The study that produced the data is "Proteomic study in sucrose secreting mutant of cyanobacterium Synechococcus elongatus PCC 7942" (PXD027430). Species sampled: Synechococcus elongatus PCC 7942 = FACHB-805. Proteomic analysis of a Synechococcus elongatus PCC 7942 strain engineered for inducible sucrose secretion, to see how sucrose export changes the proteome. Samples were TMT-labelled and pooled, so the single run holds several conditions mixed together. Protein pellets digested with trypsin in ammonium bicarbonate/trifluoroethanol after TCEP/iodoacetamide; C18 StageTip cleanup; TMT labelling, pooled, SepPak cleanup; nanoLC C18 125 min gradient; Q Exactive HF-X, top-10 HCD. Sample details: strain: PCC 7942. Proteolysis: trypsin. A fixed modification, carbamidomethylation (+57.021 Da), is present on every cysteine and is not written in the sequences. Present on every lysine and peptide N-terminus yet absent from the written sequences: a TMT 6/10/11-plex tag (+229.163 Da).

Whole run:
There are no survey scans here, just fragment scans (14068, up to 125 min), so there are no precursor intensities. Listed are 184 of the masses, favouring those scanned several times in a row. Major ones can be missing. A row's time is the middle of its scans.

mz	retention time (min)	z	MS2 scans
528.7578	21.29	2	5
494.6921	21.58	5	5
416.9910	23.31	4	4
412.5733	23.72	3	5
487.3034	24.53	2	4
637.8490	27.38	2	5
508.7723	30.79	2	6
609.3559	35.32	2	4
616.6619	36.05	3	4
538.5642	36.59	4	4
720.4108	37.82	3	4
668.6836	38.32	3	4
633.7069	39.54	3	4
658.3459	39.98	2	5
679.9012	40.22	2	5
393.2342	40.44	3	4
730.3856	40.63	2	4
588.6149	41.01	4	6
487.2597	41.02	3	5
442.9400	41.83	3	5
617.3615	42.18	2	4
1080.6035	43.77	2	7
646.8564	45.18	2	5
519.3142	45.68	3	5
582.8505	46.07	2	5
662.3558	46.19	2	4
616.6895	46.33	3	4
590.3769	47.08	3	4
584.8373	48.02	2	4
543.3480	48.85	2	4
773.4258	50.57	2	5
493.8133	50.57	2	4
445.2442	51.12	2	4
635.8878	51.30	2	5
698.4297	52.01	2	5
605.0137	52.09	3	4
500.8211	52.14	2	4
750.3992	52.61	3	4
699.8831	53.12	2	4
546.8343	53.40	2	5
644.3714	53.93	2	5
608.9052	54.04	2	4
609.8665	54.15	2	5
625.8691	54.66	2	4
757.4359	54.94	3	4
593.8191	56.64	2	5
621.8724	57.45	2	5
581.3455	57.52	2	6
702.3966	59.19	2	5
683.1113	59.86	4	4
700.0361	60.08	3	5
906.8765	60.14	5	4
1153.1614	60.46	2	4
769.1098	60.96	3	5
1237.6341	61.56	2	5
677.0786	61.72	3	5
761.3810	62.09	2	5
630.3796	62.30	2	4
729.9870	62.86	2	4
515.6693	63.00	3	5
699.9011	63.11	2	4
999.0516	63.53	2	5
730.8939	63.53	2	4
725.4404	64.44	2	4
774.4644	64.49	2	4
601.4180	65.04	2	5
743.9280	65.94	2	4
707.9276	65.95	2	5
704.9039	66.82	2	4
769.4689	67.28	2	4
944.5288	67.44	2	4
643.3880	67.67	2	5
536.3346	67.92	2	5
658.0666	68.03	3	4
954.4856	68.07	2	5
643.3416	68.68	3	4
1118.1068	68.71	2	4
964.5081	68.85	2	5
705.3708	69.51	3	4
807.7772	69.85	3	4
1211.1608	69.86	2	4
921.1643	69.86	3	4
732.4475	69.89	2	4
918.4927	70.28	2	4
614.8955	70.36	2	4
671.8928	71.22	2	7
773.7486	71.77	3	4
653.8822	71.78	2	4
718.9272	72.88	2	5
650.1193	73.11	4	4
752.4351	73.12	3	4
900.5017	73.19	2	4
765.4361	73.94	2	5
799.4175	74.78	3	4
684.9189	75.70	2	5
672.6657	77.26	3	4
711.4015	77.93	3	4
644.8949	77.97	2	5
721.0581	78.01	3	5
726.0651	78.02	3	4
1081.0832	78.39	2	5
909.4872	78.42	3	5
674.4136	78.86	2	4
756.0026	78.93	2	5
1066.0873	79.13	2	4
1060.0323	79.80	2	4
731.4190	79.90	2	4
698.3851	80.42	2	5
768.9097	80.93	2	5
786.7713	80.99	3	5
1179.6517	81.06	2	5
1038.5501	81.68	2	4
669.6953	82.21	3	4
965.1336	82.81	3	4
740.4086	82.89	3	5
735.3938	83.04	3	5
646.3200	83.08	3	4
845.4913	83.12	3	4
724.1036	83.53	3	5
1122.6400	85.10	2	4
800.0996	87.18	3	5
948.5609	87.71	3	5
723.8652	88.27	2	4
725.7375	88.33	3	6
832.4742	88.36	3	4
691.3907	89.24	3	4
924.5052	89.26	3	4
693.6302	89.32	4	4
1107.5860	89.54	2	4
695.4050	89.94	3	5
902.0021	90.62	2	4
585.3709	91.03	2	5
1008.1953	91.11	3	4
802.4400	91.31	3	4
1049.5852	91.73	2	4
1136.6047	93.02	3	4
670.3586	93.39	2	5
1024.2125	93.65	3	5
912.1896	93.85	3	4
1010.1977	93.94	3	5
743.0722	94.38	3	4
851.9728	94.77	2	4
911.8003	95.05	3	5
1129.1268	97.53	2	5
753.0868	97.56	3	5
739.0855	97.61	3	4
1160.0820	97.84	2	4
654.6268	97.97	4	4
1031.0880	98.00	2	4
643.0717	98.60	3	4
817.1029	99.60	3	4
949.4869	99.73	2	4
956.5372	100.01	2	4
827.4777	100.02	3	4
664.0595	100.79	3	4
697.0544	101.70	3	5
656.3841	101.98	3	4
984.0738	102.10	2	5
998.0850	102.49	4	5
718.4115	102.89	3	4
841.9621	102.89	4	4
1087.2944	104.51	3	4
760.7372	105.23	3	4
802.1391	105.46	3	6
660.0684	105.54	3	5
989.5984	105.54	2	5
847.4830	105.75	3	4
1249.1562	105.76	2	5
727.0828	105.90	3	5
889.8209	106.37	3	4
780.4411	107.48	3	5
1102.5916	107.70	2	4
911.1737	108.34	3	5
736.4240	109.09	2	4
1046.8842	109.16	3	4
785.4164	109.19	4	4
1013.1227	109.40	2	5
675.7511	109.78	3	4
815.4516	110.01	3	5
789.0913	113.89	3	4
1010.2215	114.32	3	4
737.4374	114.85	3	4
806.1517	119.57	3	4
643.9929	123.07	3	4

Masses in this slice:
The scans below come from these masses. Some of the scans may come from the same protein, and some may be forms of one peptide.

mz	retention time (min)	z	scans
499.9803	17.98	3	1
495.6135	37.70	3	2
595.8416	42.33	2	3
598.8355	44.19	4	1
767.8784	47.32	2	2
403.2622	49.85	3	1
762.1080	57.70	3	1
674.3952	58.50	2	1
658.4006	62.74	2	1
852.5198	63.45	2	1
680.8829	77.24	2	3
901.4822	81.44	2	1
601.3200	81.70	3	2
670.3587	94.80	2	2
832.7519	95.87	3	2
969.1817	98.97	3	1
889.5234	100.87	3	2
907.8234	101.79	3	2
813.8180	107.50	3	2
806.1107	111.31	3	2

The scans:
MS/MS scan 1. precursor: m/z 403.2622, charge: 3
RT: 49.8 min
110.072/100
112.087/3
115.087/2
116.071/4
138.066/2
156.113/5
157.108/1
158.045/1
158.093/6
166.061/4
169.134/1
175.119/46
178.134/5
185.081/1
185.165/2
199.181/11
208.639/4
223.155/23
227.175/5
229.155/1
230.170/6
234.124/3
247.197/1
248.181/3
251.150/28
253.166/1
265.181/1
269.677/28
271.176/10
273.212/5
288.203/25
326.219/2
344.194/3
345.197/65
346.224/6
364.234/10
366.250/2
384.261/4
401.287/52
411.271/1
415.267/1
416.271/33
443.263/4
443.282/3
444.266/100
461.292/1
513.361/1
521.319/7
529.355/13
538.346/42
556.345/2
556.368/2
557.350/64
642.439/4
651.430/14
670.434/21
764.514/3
Sequence: DVILHIIR 0.99
Explained peaks: 110.072: imm(H), 112.087: imm(R-17), 157.108: y1-18, 158.093: y1-17, 175.119: y1, 199.181: int(IL-28), 223.155: int(LH-28), 227.175: int(IL), 230.170: whole tag, 251.150: int(LH), 269.677: y4^2, 271.176: y2-17, 288.203: y2, 326.219: y5^2, 345.197: b1, 364.234: int(ILH), 384.261: y3-17, 401.287: y3, 416.271: a2, 444.266: b2, 521.319: y4-17, 529.355: a3, 538.346: y4, 557.350: b3, 642.439: a4, 651.430: y5, 670.434: b4, 764.514: y6

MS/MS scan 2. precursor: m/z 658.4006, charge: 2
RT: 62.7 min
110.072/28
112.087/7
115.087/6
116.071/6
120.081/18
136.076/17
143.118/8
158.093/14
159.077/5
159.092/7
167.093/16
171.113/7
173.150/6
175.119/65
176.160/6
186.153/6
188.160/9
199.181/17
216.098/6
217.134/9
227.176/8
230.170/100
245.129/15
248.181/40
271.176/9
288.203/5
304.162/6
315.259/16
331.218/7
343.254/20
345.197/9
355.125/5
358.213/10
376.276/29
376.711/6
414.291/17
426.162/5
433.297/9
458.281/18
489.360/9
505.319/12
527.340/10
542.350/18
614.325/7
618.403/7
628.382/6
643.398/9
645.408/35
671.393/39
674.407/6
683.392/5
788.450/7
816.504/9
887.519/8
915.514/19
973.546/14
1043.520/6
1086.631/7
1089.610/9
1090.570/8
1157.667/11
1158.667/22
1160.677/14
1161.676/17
Sequence: LAQEPFILR 0.99
Explained peaks: 112.087: imm(R-17), 120.081: imm(F), 158.093: y1-17, 175.119: y1, 230.170: whole tag, 271.176: y2-17, 288.203: y2, 315.259: a1, 343.254: b1, 358.213: int(PFI), 414.291: b2, 542.350: b3, 628.382: y5-17, 643.398: a4, 645.408: y5, 671.393: b4, 887.519: a6, 915.514: b6, 973.546: y8

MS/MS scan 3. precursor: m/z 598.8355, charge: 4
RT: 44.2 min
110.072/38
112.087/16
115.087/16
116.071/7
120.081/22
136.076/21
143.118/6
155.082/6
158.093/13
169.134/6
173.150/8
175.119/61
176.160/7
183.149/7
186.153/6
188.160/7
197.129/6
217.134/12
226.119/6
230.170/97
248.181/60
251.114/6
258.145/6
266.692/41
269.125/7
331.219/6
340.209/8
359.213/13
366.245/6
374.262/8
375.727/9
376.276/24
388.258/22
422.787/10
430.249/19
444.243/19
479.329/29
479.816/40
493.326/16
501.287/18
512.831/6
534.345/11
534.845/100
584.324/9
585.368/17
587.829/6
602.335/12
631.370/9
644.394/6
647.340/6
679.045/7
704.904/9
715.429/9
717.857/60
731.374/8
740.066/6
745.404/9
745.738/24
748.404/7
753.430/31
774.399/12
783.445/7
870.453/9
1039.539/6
Sequence: EAATERPFTSDLLAEKR 0.99
Explained peaks: 112.087: imm(R-17), 120.081: imm(F), 158.093: y1-17, 175.119: y1, 230.170: whole tag, 266.692: y2^2, 359.213: b1, 430.249: b2, 444.243: b6^2, 479.816: y6^2, 501.287: b3, 584.324: b4-18, 602.335: b4, 631.370: y9^2, 644.394: y3-17, 704.904: y10^2, 715.429: y4-17, 717.857: b11^2, 731.374: b5, 753.430: y11^2, 774.399: b12^2, 870.453: b6-17

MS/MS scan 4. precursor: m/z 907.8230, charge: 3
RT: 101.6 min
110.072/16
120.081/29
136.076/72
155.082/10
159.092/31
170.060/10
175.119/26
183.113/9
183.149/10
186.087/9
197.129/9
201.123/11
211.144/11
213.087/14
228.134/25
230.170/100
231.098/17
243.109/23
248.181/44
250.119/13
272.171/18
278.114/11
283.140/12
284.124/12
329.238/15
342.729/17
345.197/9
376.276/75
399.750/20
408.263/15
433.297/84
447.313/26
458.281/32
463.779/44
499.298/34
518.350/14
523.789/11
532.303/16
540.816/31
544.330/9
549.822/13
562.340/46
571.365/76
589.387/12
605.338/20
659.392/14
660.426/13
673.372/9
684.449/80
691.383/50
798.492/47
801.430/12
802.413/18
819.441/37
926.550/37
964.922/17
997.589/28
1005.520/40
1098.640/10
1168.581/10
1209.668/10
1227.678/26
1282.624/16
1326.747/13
Sequence: VELLNQATEVINYWQEEGK 0.99
Explained peaks: 136.076: imm(Y), 159.092: imm(W), 213.087: int(TE-18), 228.134: int(LN), 230.170: whole tag, 231.098: int(TE), 243.109: int(NQ), 250.119: int(NY-28), 278.114: int(NY), 329.238: b1, 376.276: y1, 433.297: y2, 458.281: b2, 544.330: y3-18, 562.340: y3, 571.365: b3, 673.372: y4-18, 684.449: b4, 691.383: y4, 798.492: b5, 801.430: y5-18, 802.413: y5-17, 819.441: y5, 926.550: b6, 997.589: b7, 1005.520: y6, 1098.640: b8, 1168.581: y7, 1209.668: b9-18, 1227.678: b9, 1282.624: y8, 1326.747: b10

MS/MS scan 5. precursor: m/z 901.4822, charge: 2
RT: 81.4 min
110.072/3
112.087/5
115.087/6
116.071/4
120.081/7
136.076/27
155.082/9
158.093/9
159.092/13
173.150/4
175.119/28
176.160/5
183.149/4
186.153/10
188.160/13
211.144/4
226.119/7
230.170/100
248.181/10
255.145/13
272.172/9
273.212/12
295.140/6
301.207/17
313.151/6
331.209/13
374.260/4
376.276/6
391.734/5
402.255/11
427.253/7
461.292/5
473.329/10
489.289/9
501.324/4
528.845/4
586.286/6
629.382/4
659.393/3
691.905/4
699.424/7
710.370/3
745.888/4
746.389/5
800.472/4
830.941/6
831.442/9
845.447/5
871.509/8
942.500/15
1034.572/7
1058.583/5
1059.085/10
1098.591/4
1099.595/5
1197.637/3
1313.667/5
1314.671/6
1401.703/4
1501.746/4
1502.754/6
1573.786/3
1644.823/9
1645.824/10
Sequence: ATSPLTAYYFWPR 0.90
Explained peaks: 112.087: imm(R-17), 120.081: imm(F), 136.076: imm(Y), 158.093: y1-17, 159.092: imm(W), 175.119: y1, 230.170: whole tag, 255.145: y2-17, 272.172: y2, 273.212: a1, 301.207: b1, 374.260: a2, 402.255: b2, 461.292: a3, 489.289: b3, 699.424: b5, 800.472: b6, 871.509: b7, 1034.572: b8, 1197.637: b9, 1313.667: y10, 1314.671: y10+i, 1501.746: y12, 1502.754: y12+i

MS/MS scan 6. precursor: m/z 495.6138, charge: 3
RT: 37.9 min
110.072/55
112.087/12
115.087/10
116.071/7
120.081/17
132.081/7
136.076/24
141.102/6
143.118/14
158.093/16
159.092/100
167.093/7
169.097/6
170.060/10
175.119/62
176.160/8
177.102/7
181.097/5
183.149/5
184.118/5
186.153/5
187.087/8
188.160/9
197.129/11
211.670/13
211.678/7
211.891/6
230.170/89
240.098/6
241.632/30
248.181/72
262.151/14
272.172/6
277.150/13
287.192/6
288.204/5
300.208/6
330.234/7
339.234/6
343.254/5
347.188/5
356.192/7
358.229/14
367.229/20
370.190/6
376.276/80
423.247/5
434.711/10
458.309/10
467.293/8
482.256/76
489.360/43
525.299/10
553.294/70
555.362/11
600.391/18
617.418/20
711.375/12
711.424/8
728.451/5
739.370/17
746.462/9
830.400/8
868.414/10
Sequence: HDAWEQLK 0.99
Explained peaks: 110.072: imm(H), 159.092: imm(W), 184.118: b1^2, 230.170: whole tag, 241.632: b2^2, 277.150: b3^2, 339.234: a1, 367.229: b1, 370.190: b4^2, 376.276: y1, 434.711: b5^2, 482.256: b2, 489.360: y2, 525.299: a3, 553.294: b3, 600.391: y3-17, 617.418: y3, 711.375: a4, 728.451: y4-18, 739.370: b4, 746.462: y4, 868.414: b5

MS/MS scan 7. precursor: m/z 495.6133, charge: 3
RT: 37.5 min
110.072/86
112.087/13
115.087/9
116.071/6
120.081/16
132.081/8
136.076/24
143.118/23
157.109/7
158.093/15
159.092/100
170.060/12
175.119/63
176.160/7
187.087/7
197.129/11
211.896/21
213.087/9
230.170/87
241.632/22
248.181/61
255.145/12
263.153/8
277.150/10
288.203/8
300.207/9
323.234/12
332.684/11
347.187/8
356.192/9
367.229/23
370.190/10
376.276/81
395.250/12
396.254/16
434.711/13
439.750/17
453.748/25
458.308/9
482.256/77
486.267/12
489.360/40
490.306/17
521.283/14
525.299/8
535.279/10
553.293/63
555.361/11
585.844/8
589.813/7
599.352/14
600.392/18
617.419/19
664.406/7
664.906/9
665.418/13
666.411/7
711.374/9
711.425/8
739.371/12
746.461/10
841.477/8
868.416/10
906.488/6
Same precursor as scan 6 and at about the same time. Recurring here: that scan's b4, b4^2, b5, b5^2, y1, y2, y3 and y4.
Sequence: HDAWEQLK 0.99
Explained peaks: 110.072: imm(H), 159.092: imm(W), 230.170: whole tag, 241.632: b2^2, 277.150: b3^2, 367.229: b1, 370.190: b4^2, 376.276: y1, 434.711: b5^2, 482.256: b2, 489.360: y2, 525.299: a3, 535.279: b3-18, 553.293: b3, 600.392: y3-17, 617.419: y3, 711.374: a4, 739.371: b4, 746.461: y4, 868.416: b5

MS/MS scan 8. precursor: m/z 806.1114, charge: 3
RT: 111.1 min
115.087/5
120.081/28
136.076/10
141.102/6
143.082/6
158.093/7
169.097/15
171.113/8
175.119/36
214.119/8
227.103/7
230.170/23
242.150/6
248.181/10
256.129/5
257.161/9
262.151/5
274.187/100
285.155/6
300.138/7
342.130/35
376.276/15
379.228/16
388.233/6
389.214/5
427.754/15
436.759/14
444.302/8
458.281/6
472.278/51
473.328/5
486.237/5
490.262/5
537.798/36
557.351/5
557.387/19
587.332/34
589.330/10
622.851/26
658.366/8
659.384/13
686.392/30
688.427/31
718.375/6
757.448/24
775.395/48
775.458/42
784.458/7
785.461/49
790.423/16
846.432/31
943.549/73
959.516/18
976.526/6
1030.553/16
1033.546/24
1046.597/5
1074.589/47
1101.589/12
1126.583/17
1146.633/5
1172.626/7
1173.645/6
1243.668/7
Sequence: TLLMSPAMVAAAAIAGEVTDVR 0.99
Explained peaks: 115.087: int(AA-28), 141.102: int(PA-28), 143.082: int(AA), 158.093: y1-17, 169.097: int(PA), 171.113: int(VA), 175.119: y1, 214.119: int(AAA), 230.170: whole tag, 242.150: int(VAA), 256.129: int(SPA), 257.161: y2-17, 274.187: y2, 285.155: int(AAAA), 300.138: int(PAM), 389.214: y3, 444.302: b2, 490.262: y4, 557.387: b3, 589.330: y5, 688.427: b4, 718.375: y6, 757.448: b5-18, 775.395: y7, 775.458: b5, 846.432: y8, 943.549: b7, 959.516: y9, 1030.553: y10, 1046.597: a8, 1074.589: b8, 1101.589: y11, 1172.626: y12, 1243.668: y13
Likely also present: VEVEVPEDFLGSVMGNLISR [z=3] - 262.151: y2, 458.281: b2, 557.351: b3, 659.384: y6, 686.392: b4, 785.461: b5, 790.423: y7, 976.526: y9, 1033.546: y10, 1126.583: b8, 1146.633: y11

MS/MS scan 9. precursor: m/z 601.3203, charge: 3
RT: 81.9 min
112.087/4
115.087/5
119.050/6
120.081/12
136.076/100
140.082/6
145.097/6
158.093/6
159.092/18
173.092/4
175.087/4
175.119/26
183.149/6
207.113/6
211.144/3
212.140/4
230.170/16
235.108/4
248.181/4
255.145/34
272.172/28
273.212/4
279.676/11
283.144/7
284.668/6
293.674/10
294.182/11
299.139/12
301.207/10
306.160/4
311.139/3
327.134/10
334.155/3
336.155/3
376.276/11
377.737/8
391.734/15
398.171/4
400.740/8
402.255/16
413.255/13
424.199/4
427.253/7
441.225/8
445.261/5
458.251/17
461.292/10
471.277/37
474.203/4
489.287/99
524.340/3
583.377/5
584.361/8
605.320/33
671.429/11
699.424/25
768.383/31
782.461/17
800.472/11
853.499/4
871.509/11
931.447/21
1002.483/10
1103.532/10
The same neutral mass as scan 5, in a different charge state and at about the same time. Recurring here: that scan's b1, b2, b3, b5, b6, b7, y1 and y2.
Sequence: ATSPLTAYYFWPR 0.99
Explained peaks: 112.087: imm(R-17), 120.081: imm(F), 136.076: imm(Y), 145.097: int(TA-28), 158.093: y1-17, 159.092: imm(W), 173.092: int(TA), 175.119: y1, 183.149: int(PL-28), 207.113: int(AY-28), 211.144: int(PL), 230.170: whole tag, 235.108: int(AY), 255.145: y2-17, 272.172: y2, 273.212: a1, 283.144: int(YF-28), 299.139: int(YY-28), 301.207: b1, 306.160: int(FW-28), 311.139: int(YF), 327.134: int(YY), 334.155: int(FW), 336.155: int(TAY), 398.171: int(AYY), 402.255: b2, 441.225: y3-17, 458.251: y3, 461.292: a3, 471.277: b3-18, 474.203: int(YYF), 489.287: b3, 605.320: y4, 671.429: a5, 699.424: b5, 768.383: y5, 782.461: b6-18, 800.472: b6, 853.499: b7-18, 871.509: b7, 931.447: y6, 1002.483: y7, 1103.532: y8

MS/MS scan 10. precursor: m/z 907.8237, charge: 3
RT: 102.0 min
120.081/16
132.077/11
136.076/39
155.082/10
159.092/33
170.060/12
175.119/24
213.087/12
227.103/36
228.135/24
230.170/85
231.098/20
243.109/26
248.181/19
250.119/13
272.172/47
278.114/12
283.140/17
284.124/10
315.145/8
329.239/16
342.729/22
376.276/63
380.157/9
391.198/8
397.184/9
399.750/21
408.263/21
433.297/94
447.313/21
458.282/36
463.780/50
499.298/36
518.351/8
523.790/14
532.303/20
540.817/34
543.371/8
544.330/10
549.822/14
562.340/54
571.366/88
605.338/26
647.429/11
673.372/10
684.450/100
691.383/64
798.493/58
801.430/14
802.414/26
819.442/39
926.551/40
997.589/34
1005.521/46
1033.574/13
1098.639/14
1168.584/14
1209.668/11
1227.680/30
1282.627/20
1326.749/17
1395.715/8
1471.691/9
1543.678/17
The same precursor as scan 4 and at about the same time. Recurring here: scan 4's y1, y2, y3, y4, y5, y6, y7 and y8.
Sequence: VELLNQATEVINYWQEEGK 0.99
Explained peaks: 136.076: imm(Y), 159.092: imm(W), 213.087: int(TE-18), 228.135: int(LN), 230.170: whole tag, 231.098: int(TE), 243.109: int(NQ), 250.119: int(NY-28), 278.114: int(NY), 315.145: int(WQ), 329.239: b1, 376.276: y1, 391.198: int(INY), 433.297: y2, 458.282: b2, 543.371: a3, 544.330: y3-18, 562.340: y3, 571.366: b3, 673.372: y4-18, 684.450: b4, 691.383: y4, 798.493: b5, 801.430: y5-18, 802.414: y5-17, 819.442: y5, 926.551: b6, 997.589: b7, 1005.521: y6, 1098.639: b8, 1168.584: y7, 1209.668: b9-18, 1227.680: b9, 1282.627: y8, 1326.749: b10, 1395.715: y9

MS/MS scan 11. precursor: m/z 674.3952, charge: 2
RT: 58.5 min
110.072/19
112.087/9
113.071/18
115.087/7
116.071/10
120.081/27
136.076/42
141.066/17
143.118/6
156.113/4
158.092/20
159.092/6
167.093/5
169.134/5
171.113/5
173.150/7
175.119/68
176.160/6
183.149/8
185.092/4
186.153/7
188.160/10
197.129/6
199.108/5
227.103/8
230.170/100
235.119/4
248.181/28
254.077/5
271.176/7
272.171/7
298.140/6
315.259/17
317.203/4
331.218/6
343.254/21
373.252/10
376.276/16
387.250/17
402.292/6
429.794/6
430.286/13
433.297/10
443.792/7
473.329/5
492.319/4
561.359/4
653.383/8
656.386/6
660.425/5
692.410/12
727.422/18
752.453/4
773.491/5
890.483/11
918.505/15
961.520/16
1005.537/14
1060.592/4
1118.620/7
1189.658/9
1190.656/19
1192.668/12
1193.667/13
Sequence: LSPEAYAVLR 0.99
Explained peaks: 112.087: imm(R-17), 136.076: imm(Y), 158.092: y1-17, 175.119: y1, 230.170: whole tag, 271.176: y2-17, 298.140: int(PEA), 315.259: a1, 343.254: b1, 402.292: a2, 430.286: b2, 656.386: b4, 692.410: y6, 727.422: b5, 890.483: b6, 918.505: y8, 961.520: b7, 1005.537: y9, 1060.592: b8

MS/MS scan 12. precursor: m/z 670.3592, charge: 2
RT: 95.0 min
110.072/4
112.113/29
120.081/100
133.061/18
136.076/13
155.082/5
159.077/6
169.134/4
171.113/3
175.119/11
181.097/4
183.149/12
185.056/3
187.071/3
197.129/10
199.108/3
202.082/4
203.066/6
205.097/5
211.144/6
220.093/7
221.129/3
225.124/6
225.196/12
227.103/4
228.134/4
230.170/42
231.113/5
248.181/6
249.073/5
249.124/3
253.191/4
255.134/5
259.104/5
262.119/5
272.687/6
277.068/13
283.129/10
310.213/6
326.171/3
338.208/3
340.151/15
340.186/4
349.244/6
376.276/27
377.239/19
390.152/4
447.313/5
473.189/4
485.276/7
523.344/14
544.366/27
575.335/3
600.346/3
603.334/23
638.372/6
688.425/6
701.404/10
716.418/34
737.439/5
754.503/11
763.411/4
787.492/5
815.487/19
Sequence: FPELVFTGSN 0.99
Explained peaks: 120.081: imm(F), 133.061: y1, 202.082: y2-18, 203.066: y2-17, 220.093: y2, 230.170: whole tag, 259.104: y3-18, 340.186: int(PEL), 349.244: a1, 377.239: b1, 575.335: a3, 603.334: b3, 688.425: a4, 716.418: b4, 787.492: a5, 815.487: b5

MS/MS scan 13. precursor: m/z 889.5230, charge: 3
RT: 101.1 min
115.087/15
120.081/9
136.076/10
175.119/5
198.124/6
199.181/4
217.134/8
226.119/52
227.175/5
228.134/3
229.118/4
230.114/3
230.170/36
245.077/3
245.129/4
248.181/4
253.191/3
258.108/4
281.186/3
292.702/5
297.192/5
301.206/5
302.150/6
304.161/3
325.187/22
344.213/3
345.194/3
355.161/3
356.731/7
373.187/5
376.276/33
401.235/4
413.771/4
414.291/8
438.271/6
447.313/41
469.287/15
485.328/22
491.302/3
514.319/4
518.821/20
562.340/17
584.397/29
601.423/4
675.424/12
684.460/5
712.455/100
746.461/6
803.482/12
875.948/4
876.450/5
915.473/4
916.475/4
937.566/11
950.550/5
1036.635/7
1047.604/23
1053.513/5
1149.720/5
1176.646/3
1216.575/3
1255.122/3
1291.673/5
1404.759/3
Sequence: ALAVQPQVLLLDEPFGALDAK 0.99
Explained peaks: 120.081: imm(F), 198.124: int(QP-28), 199.181: int(LL-28), 217.134: int(PF-28), 226.119: int(QP), 227.175: int(LL), 228.134: int(VQ), 229.118: int(LD), 230.170: whole tag, 245.077: int(DE), 245.129: int(PF), 301.206: b1, 302.150: int(PFG), 325.187: int(VQP), 373.187: int(PFGA), 376.276: y1, 414.291: b2, 438.271: int(PQVL), 447.313: y2, 485.328: b3, 562.340: y3, 584.397: b4, 675.424: y4, 684.460: a5, 712.455: b5, 746.461: y5, 803.482: y6, 937.566: b7, 950.550: y7, 1036.635: b8, 1047.604: y8, 1149.720: b9, 1176.646: y9, 1291.673: y10, 1404.759: y11

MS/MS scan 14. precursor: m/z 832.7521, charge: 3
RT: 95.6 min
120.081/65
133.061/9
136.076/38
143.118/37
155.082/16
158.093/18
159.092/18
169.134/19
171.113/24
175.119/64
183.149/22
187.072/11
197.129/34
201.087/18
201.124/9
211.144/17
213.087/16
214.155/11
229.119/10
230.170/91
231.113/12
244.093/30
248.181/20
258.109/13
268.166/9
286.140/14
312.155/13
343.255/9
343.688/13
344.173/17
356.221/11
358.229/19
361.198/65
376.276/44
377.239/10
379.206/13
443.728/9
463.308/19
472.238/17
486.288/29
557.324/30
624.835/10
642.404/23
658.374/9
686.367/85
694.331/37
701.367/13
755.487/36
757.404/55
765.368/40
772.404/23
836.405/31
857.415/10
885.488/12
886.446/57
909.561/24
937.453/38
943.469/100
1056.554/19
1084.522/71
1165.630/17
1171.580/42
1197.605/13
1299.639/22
Sequence: QQAEAEGLDQIFTAAGFEWR 0.99
Explained peaks: 120.081: imm(F), 143.118: int(GL-28), 158.093: y1-17, 159.092: imm(W), 171.113: int(GL), 175.119: y1, 187.072: int(EG), 201.087: int(AE), 201.124: int(LD-28), 229.119: int(LD), 230.170: whole tag, 244.093: int(DQ), 258.109: int(AEG), 286.140: int(GLD), 344.173: y2-17, 358.229: b1, 361.198: y2, 486.288: b2, 557.324: b3, 658.374: a4, 686.367: b4, 694.331: y5, 757.404: b5, 765.368: y6, 836.405: y7, 886.446: b6, 937.453: y8, 943.469: b7, 1056.554: b8, 1084.522: y9, 1171.580: b9, 1197.605: y10, 1299.639: b10

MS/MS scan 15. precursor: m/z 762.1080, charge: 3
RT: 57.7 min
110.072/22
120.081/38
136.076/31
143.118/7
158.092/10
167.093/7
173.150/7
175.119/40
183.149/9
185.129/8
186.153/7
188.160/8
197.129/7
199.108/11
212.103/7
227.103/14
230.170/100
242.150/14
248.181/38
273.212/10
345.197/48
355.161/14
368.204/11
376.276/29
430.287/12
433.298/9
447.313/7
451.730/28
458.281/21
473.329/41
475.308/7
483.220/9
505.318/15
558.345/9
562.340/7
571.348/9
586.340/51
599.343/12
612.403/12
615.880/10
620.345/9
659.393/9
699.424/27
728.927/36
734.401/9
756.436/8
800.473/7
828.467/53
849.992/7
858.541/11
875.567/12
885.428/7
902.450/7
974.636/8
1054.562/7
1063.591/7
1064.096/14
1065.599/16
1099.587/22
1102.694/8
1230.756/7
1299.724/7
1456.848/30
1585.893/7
Sequence: DLQLEPEQQVFVRPK 0.99
Explained peaks: 120.081: imm(F), 199.108: int(EP-28), 227.103: int(EP), 230.170: whole tag, 242.150: int(LQ), 345.197: b1, 355.161: int(PEQ), 376.276: y1, 430.287: a2, 458.281: b2, 473.329: y2, 483.220: int(PEQQ), 558.345: a3, 586.340: b3, 612.403: y3-17, 615.880: y8^2, 699.424: b4, 728.927: y10^2, 756.436: precursor-17^3, 800.473: a5, 828.467: b5, 849.992: y12^2, 858.541: y5-17, 875.567: y5, 974.636: y6, 1054.562: b7, 1102.694: y7, 1230.756: y8, 1456.848: y10, 1585.893: y11

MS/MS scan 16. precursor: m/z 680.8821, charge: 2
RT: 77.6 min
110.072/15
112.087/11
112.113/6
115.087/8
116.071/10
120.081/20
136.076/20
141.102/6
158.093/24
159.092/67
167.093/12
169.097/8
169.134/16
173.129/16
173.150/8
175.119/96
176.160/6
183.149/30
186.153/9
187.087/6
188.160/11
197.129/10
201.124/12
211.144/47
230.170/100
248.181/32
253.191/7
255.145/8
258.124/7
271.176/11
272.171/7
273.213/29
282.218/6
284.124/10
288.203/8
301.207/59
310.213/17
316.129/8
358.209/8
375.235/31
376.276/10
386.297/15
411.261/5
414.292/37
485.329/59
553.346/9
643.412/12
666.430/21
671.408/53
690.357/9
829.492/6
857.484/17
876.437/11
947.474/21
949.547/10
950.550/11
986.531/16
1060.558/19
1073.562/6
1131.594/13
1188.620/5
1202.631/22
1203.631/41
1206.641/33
Sequence: AIAWWESLR 0.99
Explained peaks: 112.087: imm(R-17), 158.093: y1-17, 159.092: imm(W), 173.129: int(SL-28), 175.119: y1, 201.124: int(SL), 230.170: whole tag, 258.124: int(AW), 271.176: y2-17, 273.213: a1, 288.203: y2, 301.207: b1, 316.129: int(WE), 358.209: y3-17, 375.235: y3, 386.297: a2, 414.292: b2, 485.329: b3, 643.412: a4, 671.408: b4, 690.357: y5, 829.492: a5, 857.484: b5, 876.437: y6, 947.474: y7, 986.531: b6, 1060.558: y8, 1073.562: b7

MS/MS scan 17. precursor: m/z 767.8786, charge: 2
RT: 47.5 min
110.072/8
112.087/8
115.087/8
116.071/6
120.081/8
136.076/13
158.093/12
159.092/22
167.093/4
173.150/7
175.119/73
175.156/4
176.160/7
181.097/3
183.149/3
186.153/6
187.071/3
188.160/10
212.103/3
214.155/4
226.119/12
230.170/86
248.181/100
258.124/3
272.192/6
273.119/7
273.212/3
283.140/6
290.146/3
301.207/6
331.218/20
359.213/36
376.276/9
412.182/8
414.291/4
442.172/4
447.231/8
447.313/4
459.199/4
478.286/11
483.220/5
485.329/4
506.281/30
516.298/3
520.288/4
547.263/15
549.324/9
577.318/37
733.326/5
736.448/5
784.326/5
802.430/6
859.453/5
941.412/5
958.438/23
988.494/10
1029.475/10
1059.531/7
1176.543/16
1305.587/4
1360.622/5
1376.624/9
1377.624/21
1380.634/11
Sequence: EFAPQGEAWDR 0.99
Explained peaks: 112.087: imm(R-17), 120.081: imm(F), 158.093: y1-17, 159.092: imm(W), 175.119: y1, 187.071: int(GE), 226.119: int(PQ), 230.170: whole tag, 258.124: int(AW), 273.119: y2-17, 283.140: int(PQG), 290.146: y2, 331.218: a1, 359.213: b1, 412.182: int(PQGE), 459.199: y3-17, 478.286: a2, 483.220: int(PQGEA), 506.281: b2, 547.263: y4, 549.324: a3, 577.318: b3, 733.326: y6, 802.430: b5, 859.453: b6, 941.412: y8-17, 958.438: y8, 988.494: b7, 1029.475: y9, 1059.531: b8, 1176.543: y10

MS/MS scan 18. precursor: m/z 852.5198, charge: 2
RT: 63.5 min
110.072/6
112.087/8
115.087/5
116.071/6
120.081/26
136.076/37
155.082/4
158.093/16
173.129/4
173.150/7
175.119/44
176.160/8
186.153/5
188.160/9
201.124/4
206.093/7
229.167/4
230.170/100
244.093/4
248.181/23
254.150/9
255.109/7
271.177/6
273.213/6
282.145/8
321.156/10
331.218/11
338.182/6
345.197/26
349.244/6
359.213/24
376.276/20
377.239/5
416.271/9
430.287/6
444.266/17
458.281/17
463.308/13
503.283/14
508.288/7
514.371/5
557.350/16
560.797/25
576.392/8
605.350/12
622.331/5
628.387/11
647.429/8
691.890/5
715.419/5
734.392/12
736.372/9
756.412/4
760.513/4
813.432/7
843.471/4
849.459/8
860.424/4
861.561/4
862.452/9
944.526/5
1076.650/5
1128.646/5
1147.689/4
Sequence: DVLASQTLALSK 0.99
Explained peaks: 230.170: whole tag, 345.197: b1, 376.276: y1, 416.271: a2, 444.266: b2, 463.308: y2, 557.350: b3, 576.392: y3, 628.387: b4, 647.429: y4, 715.419: b5, 760.513: y5, 843.471: b6, 861.561: y6, 944.526: b7, 1076.650: y8, 1128.646: b9, 1147.689: y9

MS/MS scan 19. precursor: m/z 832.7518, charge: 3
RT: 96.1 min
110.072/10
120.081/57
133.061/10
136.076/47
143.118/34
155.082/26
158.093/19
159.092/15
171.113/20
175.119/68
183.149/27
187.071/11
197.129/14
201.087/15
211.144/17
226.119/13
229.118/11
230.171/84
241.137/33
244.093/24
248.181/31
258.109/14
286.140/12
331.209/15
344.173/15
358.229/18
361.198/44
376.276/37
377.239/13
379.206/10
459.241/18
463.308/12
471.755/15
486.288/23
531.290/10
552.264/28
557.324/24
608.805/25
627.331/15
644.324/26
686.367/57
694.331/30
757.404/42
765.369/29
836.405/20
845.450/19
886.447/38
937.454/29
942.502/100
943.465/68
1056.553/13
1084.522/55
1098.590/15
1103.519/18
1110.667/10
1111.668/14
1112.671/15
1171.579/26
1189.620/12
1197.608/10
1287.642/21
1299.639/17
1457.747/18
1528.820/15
Same precursor as scan 14 and at about the same time. The peaks in common include scan 14's y1, y2, y5, y6, y7, y8, y9 and y10.
Sequence: QQAEAEGLDQIFTAAGFEWR 0.99
Explained peaks: 120.081: imm(F), 143.118: int(GL-28), 158.093: y1-17, 159.092: imm(W), 171.113: int(GL), 175.119: y1, 187.071: int(EG), 201.087: int(AE), 229.118: int(LD), 230.171: whole tag, 244.093: int(DQ), 258.109: int(AEG), 286.140: int(GLD), 344.173: y2-17, 358.229: b1, 361.198: y2, 486.288: b2, 557.324: b3, 686.367: b4, 694.331: y5, 757.404: b5, 765.369: y6, 836.405: y7, 886.447: b6, 937.454: y8, 943.465: b7, 1056.553: b8, 1084.522: y9, 1171.579: b9, 1197.608: y10, 1299.639: b10

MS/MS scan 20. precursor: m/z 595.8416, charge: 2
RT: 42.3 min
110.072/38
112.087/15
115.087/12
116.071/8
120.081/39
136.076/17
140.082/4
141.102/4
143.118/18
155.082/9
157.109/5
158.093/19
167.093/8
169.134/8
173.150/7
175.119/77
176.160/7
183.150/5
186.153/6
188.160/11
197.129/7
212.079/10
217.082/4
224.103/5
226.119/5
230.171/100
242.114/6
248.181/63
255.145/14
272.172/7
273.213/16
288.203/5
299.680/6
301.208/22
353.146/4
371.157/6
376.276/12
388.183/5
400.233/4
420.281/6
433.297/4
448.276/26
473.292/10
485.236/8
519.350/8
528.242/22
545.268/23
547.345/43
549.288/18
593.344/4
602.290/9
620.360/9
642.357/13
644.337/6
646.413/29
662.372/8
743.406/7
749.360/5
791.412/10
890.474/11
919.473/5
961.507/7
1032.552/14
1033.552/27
Sequence: AFVVPGSER 0.99
Explained peaks: 112.087: imm(R-17), 120.081: imm(F), 157.109: y1-18, 158.093: y1-17, 175.119: y1, 224.103: int(PGS-18), 230.171: whole tag, 242.114: int(PGS), 273.213: a1, 301.208: b1, 371.157: int(PGSE), 420.281: a2, 448.276: b2, 519.350: a3, 528.242: y5-17, 545.268: y5, 547.345: b3, 644.337: y6, 646.413: b4, 743.406: y7, 890.474: y8
Likely also present: FGDLEQPR [z=2] - 272.172: y2, 400.233: y3, 549.288: b3, 642.357: y5, 662.372: b4, 791.412: b5, 919.473: b6

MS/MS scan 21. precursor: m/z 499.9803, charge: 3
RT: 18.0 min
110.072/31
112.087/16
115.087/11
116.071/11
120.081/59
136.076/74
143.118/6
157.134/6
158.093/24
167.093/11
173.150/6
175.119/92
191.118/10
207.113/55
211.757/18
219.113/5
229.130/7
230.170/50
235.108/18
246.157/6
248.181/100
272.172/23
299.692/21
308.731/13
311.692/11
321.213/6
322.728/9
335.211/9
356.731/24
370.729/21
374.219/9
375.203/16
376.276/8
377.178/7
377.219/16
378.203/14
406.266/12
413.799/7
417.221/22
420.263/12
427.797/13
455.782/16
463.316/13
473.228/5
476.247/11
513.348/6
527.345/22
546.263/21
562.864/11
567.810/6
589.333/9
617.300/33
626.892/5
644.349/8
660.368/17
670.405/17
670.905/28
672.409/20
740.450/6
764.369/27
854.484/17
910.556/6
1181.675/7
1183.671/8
Sequence: GKPLAQAQAR 0.99
Explained peaks: 112.087: imm(R-17), 158.093: y1-17, 175.119: y1, 229.130: y2-17, 230.170: whole tag, 246.157: y2, 322.728: b2^2, 374.219: y3, 427.797: b4^2, 463.316: b5^2, 527.345: b6^2, 562.864: b7^2, 626.892: b8^2, 644.349: y6, 854.484: y8

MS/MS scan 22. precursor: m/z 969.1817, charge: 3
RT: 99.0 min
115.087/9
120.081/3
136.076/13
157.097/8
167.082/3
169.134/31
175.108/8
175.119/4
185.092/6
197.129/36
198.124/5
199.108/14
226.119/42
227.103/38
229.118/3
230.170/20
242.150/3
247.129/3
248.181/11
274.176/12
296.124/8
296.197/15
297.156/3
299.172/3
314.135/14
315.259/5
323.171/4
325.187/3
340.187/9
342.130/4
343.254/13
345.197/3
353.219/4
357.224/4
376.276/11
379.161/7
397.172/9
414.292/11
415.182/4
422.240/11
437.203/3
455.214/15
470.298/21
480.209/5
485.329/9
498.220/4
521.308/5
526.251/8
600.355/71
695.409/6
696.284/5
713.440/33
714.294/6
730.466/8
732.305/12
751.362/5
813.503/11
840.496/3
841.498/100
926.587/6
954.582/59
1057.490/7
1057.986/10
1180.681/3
Sequence: IAADIQIPESTTTDPELDAPQPVVGV 0.90
Explained peaks: 157.097: y2-18, 169.134: int(PV-28), 175.108: y2, 197.129: int(PV), 198.124: int(PQ-28), 199.108: int(PE-28), 226.119: int(PQ), 227.103: int(PE), 229.118: int(DI), 230.170: whole tag, 242.150: int(IQ), 274.176: y3, 296.124: int(PES-18), 296.197: int(PVV), 297.156: int(APQ), 314.135: int(PES), 315.259: a1, 323.171: int(PQP), 325.187: int(QPV), 340.187: int(IPE), 342.130: int(DPE), 343.254: b1, 353.219: int(PVVG), 414.292: b2, 415.182: int(PEST), 422.240: int(PQPV), 455.214: int(DPEL), 470.298: y5, 485.329: b3, 521.308: int(PQPVV), 526.251: int(PELDA), 600.355: b4, 695.409: y7, 713.440: b5, 813.503: a6, 841.498: b6, 926.587: a7, 954.582: b7, 1180.681: b9

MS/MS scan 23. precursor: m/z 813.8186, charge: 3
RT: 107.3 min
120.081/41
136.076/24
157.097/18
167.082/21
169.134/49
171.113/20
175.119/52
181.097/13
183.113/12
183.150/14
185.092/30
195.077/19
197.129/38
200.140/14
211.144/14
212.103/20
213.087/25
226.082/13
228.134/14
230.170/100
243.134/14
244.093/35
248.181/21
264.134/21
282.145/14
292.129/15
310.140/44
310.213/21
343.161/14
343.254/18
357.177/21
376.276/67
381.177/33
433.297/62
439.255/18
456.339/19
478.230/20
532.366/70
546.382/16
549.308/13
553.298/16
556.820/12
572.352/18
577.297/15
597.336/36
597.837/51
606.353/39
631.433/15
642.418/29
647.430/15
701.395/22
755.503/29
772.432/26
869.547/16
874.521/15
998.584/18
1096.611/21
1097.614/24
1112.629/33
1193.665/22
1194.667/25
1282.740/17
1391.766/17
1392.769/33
Sequence: ILWLNENVAIAVDQVVGK 0.99
Explained peaks: 230.170: whole tag, 343.161: int(ENV), 343.254: b1, 357.177: int(LNE), 376.276: y1, 433.297: y2, 456.339: b2, 532.366: y3, 631.433: y4, 642.418: b3, 755.503: b4, 869.547: b5, 874.521: y6, 998.584: b6, 1112.629: b7, 1194.667: b8-17, 1282.740: b9

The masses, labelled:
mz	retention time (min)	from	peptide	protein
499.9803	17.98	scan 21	GKPLAQAQAR	mut3G
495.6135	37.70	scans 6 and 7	HDAWEQLK	mut3G
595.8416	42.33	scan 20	AFVVPGSER	leuC
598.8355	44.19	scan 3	EAATERPFTSDLLAEKR	peptide-methionine (R)-S-oxide reductase (Q31RD5)
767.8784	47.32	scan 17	EFAPQGEAWDR	leuC
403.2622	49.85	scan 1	DVILHIIR	leuC
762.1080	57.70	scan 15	DLQLEPEQQVFVRPK	cysA
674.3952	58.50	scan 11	LSPEAYAVLR	peptide-methionine (R)-S-oxide reductase (Q31RD5)
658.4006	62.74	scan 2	LAQEPFILR	cmpR
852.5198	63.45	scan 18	DVLASQTLALSK	leuC
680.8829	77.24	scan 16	AIAWWESLR	leuC
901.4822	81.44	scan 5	ATSPLTAYYFWPR	mut3G
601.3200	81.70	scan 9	ATSPLTAYYFWPR	mut3G
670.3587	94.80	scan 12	FPELVFTGSN	mut3G
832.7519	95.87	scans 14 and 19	QQAEAEGLDQIFTAAGFEWR	leuC
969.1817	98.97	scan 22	IAADIQIPESTTTDPELDAPQPVVGV	cmpR
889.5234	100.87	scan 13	ALAVQPQVLLLDEPFGALDAK	cysA
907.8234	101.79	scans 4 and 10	VELLNQATEVINYWQEEGK	mut3G
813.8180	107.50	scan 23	ILWLNENVAIAVDQVVGK	mut3G
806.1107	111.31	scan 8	TLLMSPAMVAAAAIAGEVTDVR	leuC

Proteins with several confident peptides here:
- Scans 1, 8, 14, 16, 17, 18, 19 and 20: 7 peptides of 3-isopropylmalate dehydratase large subunit (leuC, Q31LZ1). These scans cover residues 152-163, 183-190, 248-267, 373-381, 384-403 and 443-464 of its 468 residues.
- Scans 2 and 22: 2 peptides of HTH-type transcriptional activator CmpR (cmpR, Q9F1R2). These scans cover residues 188-196 and 298-323 of its 323 residues.
- Scans 3 and 11: 2 peptides of peptide-methionine (R)-S-oxide reductase (Synpcc7942_0352, Q31RD5). These scans cover residues 84-110 of its 202 residues.
- Scans 4, 5, 6, 7, 9, 10, 12, 21 and 23: 6 peptides of Probable small ribosomal subunit protein cS23 (mut3G, O05161). These scans cover residues 21-59 and 74-112 of its 112 residues.
- Scans 13 and 15: 2 peptides of Sulfate/thiosulfate import ATP-binding protein CysA (cysA, P14788). These scans cover residues 152-172 and 319-333 of its 344 residues.